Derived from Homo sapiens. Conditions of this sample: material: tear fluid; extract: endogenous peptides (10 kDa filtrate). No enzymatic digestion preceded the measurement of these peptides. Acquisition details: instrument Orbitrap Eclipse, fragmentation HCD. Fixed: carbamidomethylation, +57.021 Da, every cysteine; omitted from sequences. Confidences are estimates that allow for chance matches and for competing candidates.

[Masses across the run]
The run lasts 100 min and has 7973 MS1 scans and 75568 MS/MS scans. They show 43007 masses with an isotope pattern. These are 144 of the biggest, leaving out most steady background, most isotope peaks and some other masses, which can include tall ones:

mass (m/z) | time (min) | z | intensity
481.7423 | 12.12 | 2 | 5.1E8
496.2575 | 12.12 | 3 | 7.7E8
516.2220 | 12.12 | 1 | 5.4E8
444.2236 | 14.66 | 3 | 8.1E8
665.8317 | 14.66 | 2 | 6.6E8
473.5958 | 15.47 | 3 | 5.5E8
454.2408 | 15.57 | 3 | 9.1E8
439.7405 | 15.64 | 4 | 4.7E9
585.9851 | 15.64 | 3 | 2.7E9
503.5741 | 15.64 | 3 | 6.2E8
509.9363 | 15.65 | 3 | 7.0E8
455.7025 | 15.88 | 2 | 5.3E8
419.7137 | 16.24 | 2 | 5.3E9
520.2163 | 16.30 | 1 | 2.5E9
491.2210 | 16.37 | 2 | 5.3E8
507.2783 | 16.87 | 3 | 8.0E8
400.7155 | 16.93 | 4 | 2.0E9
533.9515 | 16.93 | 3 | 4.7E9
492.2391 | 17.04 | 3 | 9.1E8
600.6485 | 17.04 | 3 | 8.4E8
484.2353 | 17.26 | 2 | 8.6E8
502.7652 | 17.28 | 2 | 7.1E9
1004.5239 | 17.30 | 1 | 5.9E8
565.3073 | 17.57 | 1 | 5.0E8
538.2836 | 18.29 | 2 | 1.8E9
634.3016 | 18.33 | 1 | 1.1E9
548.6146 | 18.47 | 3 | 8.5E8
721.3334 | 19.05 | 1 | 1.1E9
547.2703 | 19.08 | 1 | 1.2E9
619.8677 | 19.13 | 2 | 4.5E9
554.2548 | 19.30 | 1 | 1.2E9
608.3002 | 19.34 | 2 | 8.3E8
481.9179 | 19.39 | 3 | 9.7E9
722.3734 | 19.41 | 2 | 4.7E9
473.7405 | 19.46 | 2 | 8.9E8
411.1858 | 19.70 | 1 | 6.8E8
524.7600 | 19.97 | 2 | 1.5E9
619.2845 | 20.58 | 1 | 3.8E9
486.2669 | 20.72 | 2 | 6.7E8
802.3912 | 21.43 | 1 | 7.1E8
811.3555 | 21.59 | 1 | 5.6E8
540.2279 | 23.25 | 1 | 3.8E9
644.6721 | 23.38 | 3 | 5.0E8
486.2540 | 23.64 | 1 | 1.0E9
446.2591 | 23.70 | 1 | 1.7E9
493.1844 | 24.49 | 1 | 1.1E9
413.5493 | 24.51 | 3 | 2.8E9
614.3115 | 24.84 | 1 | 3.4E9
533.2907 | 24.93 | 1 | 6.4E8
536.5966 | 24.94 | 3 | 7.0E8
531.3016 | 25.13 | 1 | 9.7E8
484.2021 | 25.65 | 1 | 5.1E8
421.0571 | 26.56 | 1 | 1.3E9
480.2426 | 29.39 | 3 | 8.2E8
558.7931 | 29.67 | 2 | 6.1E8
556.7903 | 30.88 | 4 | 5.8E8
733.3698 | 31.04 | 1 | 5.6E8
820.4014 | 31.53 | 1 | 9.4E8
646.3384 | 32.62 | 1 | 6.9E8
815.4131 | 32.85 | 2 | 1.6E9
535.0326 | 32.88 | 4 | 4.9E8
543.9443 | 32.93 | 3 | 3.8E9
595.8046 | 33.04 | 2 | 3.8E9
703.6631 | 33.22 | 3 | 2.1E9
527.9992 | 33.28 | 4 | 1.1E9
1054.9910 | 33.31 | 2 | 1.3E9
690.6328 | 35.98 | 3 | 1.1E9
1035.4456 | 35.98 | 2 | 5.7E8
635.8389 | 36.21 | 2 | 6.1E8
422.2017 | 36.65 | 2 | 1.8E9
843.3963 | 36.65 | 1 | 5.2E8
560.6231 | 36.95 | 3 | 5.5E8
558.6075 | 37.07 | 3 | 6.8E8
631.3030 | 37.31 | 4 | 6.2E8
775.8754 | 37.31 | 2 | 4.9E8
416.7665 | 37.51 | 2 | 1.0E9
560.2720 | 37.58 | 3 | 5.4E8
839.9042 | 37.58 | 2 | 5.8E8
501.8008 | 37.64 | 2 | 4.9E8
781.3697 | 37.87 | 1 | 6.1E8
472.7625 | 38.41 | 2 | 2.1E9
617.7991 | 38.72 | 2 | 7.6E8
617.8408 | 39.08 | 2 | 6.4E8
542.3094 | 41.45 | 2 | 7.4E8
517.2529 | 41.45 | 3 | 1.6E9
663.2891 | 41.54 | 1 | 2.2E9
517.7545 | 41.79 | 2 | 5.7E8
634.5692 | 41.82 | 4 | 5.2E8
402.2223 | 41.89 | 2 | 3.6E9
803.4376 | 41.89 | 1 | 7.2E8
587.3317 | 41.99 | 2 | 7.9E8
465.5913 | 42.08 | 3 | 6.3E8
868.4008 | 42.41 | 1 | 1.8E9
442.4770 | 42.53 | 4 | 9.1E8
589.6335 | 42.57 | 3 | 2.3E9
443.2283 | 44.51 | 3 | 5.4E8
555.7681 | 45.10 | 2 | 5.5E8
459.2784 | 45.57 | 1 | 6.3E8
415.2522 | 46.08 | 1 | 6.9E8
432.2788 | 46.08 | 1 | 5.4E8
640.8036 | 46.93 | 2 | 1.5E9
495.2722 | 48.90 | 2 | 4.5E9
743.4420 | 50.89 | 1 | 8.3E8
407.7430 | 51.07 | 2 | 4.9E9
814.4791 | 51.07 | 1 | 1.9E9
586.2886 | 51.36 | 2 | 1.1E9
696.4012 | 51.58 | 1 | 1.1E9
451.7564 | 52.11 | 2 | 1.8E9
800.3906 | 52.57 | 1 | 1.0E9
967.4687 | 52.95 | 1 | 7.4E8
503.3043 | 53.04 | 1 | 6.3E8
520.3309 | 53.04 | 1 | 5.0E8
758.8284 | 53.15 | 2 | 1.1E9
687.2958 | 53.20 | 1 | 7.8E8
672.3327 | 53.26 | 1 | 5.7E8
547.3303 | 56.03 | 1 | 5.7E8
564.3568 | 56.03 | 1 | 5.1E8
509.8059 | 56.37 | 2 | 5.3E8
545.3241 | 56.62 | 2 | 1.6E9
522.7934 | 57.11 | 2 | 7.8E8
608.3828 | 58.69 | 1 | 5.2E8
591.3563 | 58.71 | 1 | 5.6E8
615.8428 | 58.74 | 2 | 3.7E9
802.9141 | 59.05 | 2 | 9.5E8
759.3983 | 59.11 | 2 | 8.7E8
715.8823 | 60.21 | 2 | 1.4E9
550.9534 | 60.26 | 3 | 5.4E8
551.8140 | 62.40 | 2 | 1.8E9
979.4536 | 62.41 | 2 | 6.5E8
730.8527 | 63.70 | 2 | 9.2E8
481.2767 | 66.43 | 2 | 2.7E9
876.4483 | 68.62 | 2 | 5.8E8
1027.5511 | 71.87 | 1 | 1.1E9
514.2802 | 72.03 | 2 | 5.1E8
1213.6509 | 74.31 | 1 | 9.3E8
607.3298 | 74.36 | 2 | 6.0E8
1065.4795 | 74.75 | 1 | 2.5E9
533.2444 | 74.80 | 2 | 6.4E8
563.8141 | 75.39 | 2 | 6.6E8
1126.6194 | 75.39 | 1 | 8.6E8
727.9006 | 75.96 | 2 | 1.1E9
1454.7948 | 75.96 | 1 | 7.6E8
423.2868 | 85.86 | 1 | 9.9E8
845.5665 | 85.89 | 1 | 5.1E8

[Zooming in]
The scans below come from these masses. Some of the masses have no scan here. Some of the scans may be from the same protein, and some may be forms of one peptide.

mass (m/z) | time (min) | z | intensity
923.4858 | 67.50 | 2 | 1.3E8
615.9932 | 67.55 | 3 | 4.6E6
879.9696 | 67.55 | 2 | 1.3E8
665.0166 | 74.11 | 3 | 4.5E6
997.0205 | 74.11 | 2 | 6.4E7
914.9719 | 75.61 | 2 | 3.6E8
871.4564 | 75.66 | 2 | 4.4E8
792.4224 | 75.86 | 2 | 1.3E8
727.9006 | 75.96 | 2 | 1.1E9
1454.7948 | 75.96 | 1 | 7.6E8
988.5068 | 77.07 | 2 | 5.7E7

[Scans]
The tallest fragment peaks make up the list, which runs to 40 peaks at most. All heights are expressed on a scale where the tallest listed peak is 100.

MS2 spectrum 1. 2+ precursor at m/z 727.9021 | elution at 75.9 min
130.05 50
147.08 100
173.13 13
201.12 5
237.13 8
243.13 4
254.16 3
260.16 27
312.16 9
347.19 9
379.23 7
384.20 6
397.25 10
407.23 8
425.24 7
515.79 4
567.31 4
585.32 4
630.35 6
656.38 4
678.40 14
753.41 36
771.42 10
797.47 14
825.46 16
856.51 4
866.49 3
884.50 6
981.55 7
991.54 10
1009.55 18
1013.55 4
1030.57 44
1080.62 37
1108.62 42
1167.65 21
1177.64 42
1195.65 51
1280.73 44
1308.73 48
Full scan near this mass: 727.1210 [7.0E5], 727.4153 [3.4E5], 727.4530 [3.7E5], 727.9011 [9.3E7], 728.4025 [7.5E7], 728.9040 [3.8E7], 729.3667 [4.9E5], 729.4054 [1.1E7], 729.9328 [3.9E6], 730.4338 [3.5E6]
Annotation: 130.05 = y1-NH3, 147.08 = y1, 173.13 = internal-LS-CO, 201.12 = internal-LS, 243.13 = y2-NH3, 254.16 = internal-PR, 260.16 = y2, 312.16 = b3, 347.19 = y3, 397.25 = a4, 407.23 = b4-H2O, 425.24 = b4, 515.79 = y9++, 630.35 = y6, 678.40 = b6, 797.47 = a7, 825.46 = b7, 981.55 = a9, 991.54 = b9-H2O, 1009.55 = b9, 1013.55 = y9-NH3, 1030.57 = y9, 1080.62 = a10, 1108.62 = b10, 1167.65 = a11, 1177.64 = b11-H2O, 1195.65 = b11, 1280.73 = a12, 1308.73 = b12
Call: (-17.03)-QLSLPRFPSVSLQ (0.99)

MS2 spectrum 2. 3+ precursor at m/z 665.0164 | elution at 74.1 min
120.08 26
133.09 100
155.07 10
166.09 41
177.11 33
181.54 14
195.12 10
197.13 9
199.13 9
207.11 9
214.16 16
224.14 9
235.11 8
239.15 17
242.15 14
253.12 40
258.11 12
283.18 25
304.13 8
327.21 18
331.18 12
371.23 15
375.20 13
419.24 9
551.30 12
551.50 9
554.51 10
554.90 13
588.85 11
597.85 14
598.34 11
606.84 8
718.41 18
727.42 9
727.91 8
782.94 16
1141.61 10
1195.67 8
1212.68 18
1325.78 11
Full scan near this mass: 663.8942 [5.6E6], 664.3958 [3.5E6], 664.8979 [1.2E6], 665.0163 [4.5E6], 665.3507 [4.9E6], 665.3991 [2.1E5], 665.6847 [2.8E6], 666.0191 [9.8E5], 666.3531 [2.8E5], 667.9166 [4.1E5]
Annotation: 120.08 = F immonium, 166.09 = y1, 214.16 = a2, 224.14 = b2-H2O, 235.11 = y2-H2O, 242.15 = b2, 253.12 = y2, 597.85 = b11-H2O++, 598.34 = b11-NH3++, 606.84 = b11++, 718.41 = b13-H2O++, 727.42 = b13++, 782.94 = b14-H2O++, 1195.67 = b11-NH3, 1212.68 = b11, 1325.78 = b12
Call: QLSLPRFPSVSLQEASSF (0.90)

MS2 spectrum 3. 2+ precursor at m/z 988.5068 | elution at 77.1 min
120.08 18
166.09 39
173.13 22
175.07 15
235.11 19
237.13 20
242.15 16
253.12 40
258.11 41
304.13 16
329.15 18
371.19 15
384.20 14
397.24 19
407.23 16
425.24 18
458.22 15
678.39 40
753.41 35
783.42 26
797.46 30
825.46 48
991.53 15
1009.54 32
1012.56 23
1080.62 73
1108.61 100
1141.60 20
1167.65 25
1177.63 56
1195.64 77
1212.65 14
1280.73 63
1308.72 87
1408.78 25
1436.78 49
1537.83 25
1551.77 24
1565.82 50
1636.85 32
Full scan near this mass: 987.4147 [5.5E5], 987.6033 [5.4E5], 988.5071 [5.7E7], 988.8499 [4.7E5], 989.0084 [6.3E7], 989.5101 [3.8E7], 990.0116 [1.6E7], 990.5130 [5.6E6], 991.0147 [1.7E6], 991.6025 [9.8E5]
Compared with scan 2, the neutral mass is about 17.03 Da lighter. Recurring here: that scan's y1 and y2. Moved by the same mass: scan 2's b11 to 1195.64, b12 to 1308.72.
Annotation: 120.08 = F immonium, 166.09 = y1, 175.07 = internal-SS, 235.11 = y2-H2O, 242.15 = internal-LQ, 253.12 = y2, 258.11 = internal-QE, 371.19 = internal-LQE, 397.24 = a4, 407.23 = b4-H2O, 425.24 = b4, 458.22 = internal-SLQE, 678.39 = b6, 783.42 = b14++, 797.46 = a7, 825.46 = b7, 991.53 = b9-H2O, 1009.54 = b9, 1080.62 = a10, 1108.61 = b10, 1167.65 = a11, 1177.63 = b11-H2O, 1195.64 = b11, 1280.73 = a12, 1308.72 = b12, 1408.78 = a13, 1436.78 = b13, 1537.83 = a14, 1551.77 = y14, 1565.82 = b14, 1636.85 = b15
Call: (-17.03)-QLSLPRFPSVSLQEASSF (0.99)

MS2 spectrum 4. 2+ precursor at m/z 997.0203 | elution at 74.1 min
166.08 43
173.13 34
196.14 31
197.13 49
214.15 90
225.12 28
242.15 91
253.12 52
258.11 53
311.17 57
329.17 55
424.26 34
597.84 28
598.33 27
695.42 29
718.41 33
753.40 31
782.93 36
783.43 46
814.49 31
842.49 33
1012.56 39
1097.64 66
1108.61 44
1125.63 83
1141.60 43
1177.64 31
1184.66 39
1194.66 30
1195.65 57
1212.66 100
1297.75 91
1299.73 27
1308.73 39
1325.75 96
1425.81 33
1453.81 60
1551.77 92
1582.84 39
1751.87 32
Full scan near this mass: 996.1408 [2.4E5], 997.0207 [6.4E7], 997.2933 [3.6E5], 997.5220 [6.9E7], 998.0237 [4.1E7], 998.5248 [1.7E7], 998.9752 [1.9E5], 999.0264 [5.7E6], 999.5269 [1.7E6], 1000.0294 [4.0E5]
Same neutral mass as scan 2, at another charge and at about the same time. Recurring here: that scan's b2, b11, b12, y1 and y2.
Annotation: 166.08 = y1, 214.15 = a2, 225.12 = b2-NH3, 242.15 = b2, 253.12 = y2, 258.11 = internal-QE, 311.17 = b3-H2O, 329.17 = b3, 424.26 = b4-H2O, 597.84 = b11-H2O++, 598.33 = b11-NH3++, 695.42 = b6, 718.41 = b13-H2O++, 782.93 = b14-H2O++, 783.43 = b14-H2O++ isotope, 814.49 = a7, 842.49 = b7, 1097.64 = a10, 1108.61 = b10-NH3, 1125.63 = b10, 1194.66 = b11-H2O, 1195.65 = b11-NH3, 1212.66 = b11, 1297.75 = a12, 1308.73 = b12-NH3, 1325.75 = b12, 1425.81 = a13, 1453.81 = b13, 1551.77 = y14, 1582.84 = b14, 1751.87 = y16
Call: QLSLPRFPSVSLQEASSF (0.99)

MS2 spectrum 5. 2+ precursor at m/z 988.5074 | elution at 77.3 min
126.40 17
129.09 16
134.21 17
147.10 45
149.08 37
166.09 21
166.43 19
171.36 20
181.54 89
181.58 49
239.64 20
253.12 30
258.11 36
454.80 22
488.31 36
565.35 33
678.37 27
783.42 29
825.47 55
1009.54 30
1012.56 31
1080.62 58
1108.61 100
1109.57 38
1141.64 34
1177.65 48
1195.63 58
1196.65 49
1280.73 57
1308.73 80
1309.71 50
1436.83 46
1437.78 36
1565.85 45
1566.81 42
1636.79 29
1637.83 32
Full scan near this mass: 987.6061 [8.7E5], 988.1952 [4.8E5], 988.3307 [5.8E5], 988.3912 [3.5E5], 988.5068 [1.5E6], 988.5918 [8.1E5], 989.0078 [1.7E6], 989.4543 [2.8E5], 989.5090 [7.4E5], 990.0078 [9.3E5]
Same precursor as scan 3 and at about the same time. The peaks in common include that scan's b9, b10, b11, b12, b14, b14++, y1 and y2.
Annotation: 166.09 = y1, 253.12 = y2, 783.42 = b14++, 825.47 = b7, 1009.54 = b9, 1080.62 = a10, 1108.61 = b10, 1177.65 = b11-H2O, 1195.63 = b11, 1280.73 = a12, 1308.73 = b12, 1565.85 = b14
Call: (-17.03)-QLSLPRFPSVSLQEASSF (0.90)

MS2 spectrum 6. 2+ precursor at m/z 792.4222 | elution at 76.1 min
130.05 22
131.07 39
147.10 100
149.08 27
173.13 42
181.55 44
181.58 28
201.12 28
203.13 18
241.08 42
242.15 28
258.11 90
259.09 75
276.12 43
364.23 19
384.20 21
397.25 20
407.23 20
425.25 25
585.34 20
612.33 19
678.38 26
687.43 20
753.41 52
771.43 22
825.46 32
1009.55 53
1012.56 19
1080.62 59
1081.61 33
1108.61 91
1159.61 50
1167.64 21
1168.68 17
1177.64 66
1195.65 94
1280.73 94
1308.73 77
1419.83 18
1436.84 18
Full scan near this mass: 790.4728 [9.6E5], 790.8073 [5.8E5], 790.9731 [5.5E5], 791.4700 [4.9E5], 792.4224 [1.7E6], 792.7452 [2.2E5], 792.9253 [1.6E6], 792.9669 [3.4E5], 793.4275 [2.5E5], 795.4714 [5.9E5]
Against scan 1, the neutral mass is about 129.04 Da heavier. Shared peaks include that scan's b4, b6, b7, b9, b10, b11 and b12. Moved by the same mass: scan 1's y1 to 276.12 (y2 here), y9 to 1159.61 (y10 here).
Annotation: 130.05 = y1-H2O, 173.13 = internal-LS-CO, 201.12 = internal-LS, 242.15 = internal-LQ, 258.11 = y2-H2O, 259.09 = y2-NH3, 276.12 = y2, 407.23 = b4-H2O, 425.25 = b4, 678.38 = b6, 825.46 = b7, 1009.55 = b9, 1080.62 = a10, 1108.61 = b10, 1159.61 = y10, 1177.64 = b11-H2O, 1195.65 = b11, 1280.73 = a12, 1308.73 = b12
Call: (-17.03)-QLSLPRFPSVSLQE (0.99)

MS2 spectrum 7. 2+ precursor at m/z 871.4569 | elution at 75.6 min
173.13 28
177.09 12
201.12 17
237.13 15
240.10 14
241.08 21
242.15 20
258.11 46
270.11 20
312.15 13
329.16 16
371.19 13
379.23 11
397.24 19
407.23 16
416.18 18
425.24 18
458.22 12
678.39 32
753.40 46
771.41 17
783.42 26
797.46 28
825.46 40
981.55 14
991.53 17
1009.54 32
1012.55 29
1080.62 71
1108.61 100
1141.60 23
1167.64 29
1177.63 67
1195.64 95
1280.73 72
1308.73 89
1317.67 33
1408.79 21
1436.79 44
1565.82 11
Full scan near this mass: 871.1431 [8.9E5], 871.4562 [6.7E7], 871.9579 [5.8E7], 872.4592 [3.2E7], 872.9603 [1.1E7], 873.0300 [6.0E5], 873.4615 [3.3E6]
Against scan 6, the neutral mass is about 158.07 Da heavier. Recurring here: that scan's b4, b6, b7, b9, b10, b11 and b12. Shifted by that mass: that scan's y10 to 1317.67 (y12 here).
Annotation: 173.13 = internal-LS-CO, 177.09 = y2, 201.12 = internal-LS, 240.10 = internal-QE-H2O, 242.15 = internal-LQ, 258.11 = internal-QE, 371.19 = internal-LQE, 397.24 = a4, 407.23 = b4-H2O, 416.18 = y4-H2O, 425.24 = b4, 458.22 = internal-SLQE, 678.39 = b6, 783.42 = b14++, 797.46 = a7, 825.46 = b7, 981.55 = a9, 991.53 = b9-H2O, 1009.54 = b9, 1080.62 = a10, 1108.61 = b10, 1167.64 = a11, 1177.63 = b11-H2O, 1195.64 = b11, 1280.73 = a12, 1308.73 = b12, 1317.67 = y12, 1408.79 = a13, 1436.79 = b13, 1565.82 = b14
Call: (-17.03)-QLSLPRFPSVSLQEAS (0.99)

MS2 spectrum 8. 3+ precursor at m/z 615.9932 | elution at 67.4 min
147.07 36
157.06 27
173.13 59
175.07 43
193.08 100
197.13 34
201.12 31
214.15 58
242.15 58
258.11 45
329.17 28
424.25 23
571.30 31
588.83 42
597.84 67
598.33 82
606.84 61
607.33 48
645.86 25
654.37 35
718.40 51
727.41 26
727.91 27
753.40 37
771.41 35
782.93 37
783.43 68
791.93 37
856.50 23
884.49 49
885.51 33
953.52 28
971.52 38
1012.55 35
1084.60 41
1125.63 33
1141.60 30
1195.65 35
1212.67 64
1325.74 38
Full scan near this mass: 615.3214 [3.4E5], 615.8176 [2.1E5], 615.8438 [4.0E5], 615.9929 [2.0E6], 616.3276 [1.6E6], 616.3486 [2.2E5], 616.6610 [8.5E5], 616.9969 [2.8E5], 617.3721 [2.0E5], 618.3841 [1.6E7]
Against scan 4, the neutral mass is about 147.07 Da lighter. Shared peaks include that scan's b2, b10, b11 and b12.
Annotation: 173.13 = internal-LS-CO, 175.07 = y2-H2O, 193.08 = y2, 201.12 = internal-LS, 214.15 = a2, 242.15 = b2, 258.11 = internal-QE, 424.25 = b4-H2O, 597.84 = b11-H2O++, 598.33 = b11-NH3++, 606.84 = b11++, 654.37 = b12-H2O++, 718.40 = b13-H2O++, 727.41 = b13++, 727.91 = b13++ isotope, 782.93 = b14-H2O++, 783.43 = b14-NH3++, 791.93 = b14++, 1125.63 = b10, 1195.65 = b11-NH3, 1212.67 = b11, 1325.74 = b12
Call: QLSLPRFPSVSLQEASS (0.90)

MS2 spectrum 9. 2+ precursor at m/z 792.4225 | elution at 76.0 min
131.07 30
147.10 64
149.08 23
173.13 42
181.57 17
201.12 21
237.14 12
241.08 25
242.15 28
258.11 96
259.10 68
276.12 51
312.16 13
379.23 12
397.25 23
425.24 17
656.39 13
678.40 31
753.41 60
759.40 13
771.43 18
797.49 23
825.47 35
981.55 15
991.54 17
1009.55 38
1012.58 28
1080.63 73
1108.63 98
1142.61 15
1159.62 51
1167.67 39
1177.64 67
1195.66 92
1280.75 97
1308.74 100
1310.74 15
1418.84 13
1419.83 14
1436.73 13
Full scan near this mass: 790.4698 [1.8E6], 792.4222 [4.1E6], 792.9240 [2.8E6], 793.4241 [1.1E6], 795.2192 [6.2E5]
Same precursor as scan 6 and at about the same time. The peaks in common include that scan's b6, b7, b9, b10, b11, b12, y2 and y10.
Annotation: 173.13 = internal-LS-CO, 201.12 = internal-LS, 242.15 = internal-LQ, 258.11 = y2-H2O, 259.10 = y2-NH3, 276.12 = y2, 312.16 = b3, 425.24 = b4, 678.40 = b6, 759.40 = y7, 825.47 = b7, 991.54 = b9-H2O, 1009.55 = b9, 1080.63 = a10, 1108.63 = b10, 1142.61 = y10-NH3, 1159.62 = y10, 1167.67 = a11, 1177.64 = b11-H2O, 1195.66 = b11, 1280.75 = a12, 1308.74 = b12
Call: (-17.03)-QLSLPRFPSVSLQE (0.99)

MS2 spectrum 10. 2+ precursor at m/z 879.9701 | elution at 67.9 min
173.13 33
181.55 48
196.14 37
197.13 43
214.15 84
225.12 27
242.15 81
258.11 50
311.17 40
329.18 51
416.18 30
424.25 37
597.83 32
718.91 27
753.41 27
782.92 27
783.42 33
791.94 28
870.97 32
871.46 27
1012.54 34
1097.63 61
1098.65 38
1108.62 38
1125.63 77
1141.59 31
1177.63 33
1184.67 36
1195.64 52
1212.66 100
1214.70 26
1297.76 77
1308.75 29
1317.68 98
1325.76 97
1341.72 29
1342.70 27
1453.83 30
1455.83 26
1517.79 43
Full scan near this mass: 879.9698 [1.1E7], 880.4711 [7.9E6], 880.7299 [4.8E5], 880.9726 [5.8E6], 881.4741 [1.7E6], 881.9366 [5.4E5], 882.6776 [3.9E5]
Compared with scan 7, the neutral mass is about 17.03 Da heavier. The peaks in common include scan 7's y12. Moved by the same mass, divided by the ion's charge: that scan's b10 to 1125.63, b11 to 1212.66, b12 to 1325.76, b13 to 1453.83, b14++ to 791.94.
Annotation: 214.15 = a2, 225.12 = b2-NH3, 242.15 = b2, 258.11 = internal-QE, 311.17 = b3-H2O, 329.18 = b3, 416.18 = y4-H2O, 424.25 = b4-H2O, 597.83 = b11-H2O++, 718.91 = b13-NH3++, 782.92 = b14-H2O++, 783.42 = b14-NH3++, 791.94 = b14++, 870.97 = prec-H2O++, 871.46 = prec-NH3++, 1108.62 = b10-NH3, 1125.63 = b10, 1184.67 = a11, 1195.64 = b11-NH3, 1212.66 = b11, 1297.76 = a12, 1308.75 = b12-NH3, 1317.68 = y12, 1325.76 = b12, 1453.83 = b13, 1517.79 = y14
Call: QLSLPRFPSVSLQEAS (0.99)

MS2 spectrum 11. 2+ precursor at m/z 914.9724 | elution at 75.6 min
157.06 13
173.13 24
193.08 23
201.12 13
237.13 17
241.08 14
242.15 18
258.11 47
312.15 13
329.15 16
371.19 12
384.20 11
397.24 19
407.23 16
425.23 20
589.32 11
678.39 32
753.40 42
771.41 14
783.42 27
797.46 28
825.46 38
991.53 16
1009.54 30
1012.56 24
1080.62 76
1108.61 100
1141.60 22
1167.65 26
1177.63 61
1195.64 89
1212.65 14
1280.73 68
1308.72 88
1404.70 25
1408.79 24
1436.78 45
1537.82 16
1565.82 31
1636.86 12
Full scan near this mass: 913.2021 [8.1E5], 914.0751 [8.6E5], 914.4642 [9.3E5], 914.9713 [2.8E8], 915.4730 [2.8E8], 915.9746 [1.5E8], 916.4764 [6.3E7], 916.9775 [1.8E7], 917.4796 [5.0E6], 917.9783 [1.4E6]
Compared with scan 8, this peptide measures about 17.03 Da lighter. Shared peaks include scan 8's y2. Moved by the same mass, divided by the ion's charge: that scan's b10 to 1108.61, b11 to 1195.64, b12 to 1308.72, b14++ to 783.42.
Annotation: 173.13 = internal-LS-CO, 193.08 = y2, 201.12 = internal-LS, 242.15 = internal-LQ, 258.11 = internal-QE, 312.15 = b3, 397.24 = a4, 407.23 = b4-H2O, 425.23 = b4, 589.32 = b11-H2O++, 678.39 = b6, 783.42 = b14++, 797.46 = a7, 825.46 = b7, 991.53 = b9-H2O, 1009.54 = b9, 1080.62 = a10, 1108.61 = b10, 1167.65 = a11, 1177.63 = b11-H2O, 1195.64 = b11, 1280.73 = a12, 1308.72 = b12, 1404.70 = y13, 1408.79 = a13, 1436.78 = b13, 1537.82 = a14, 1565.82 = b14, 1636.86 = b15
Call: (-17.03)-QLSLPRFPSVSLQEASS (0.99)

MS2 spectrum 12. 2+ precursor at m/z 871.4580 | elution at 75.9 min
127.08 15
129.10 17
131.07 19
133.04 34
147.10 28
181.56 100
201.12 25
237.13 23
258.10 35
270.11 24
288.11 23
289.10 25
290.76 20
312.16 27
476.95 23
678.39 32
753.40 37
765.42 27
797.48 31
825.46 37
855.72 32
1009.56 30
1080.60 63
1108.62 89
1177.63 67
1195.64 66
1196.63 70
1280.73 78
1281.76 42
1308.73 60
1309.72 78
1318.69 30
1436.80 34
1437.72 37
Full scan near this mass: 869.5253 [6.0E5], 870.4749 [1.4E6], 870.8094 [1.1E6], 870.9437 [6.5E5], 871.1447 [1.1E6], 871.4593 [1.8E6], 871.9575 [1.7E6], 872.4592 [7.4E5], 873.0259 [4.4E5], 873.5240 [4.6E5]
The same precursor as scan 7 and at about the same time. Recurring here: scan 7's b6, b7, b9, b10, b11, b12 and b13.
Annotation: 312.16 = b3, 678.39 = b6, 825.46 = b7, 1009.56 = b9, 1108.62 = b10, 1177.63 = b11-H2O, 1195.64 = b11, 1280.73 = a12, 1308.73 = b12, 1309.72 = b12 isotope, 1436.80 = b13
Call: (-17.03)-QLSLPRFPSVSLQEAS (0.99)

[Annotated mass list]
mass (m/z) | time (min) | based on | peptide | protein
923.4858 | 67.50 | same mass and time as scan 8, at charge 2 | QLSLPRFPSVSLQEASS | PRR4
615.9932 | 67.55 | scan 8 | QLSLPRFPSVSLQEASS | PRR4
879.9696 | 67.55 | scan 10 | QLSLPRFPSVSLQEAS | PRR4
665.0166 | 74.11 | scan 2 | QLSLPRFPSVSLQEASSF | PRR4
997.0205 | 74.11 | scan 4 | QLSLPRFPSVSLQEASSF | PRR4
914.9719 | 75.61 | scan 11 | (-17.03)-QLSLPRFPSVSLQEASS | PRR4
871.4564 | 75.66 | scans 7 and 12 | (-17.03)-QLSLPRFPSVSLQEAS | PRR4
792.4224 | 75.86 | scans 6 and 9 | (-17.03)-QLSLPRFPSVSLQE | PRR4
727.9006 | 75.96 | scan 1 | (-17.03)-QLSLPRFPSVSLQ | PRR4
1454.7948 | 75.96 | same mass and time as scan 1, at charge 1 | (-17.03)-QLSLPRFPSVSLQ | PRR4
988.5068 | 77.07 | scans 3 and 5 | (-17.03)-QLSLPRFPSVSLQEASSF | PRR4

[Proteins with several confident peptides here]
- Scans 1, 2, 3, 4, 5, 6, 7, 8, 9, 10, 11 and 12: 5 peptides of Proline-rich protein 4 (PRR4, Q16378). These scans cover residues 101-118 of its 134 residues.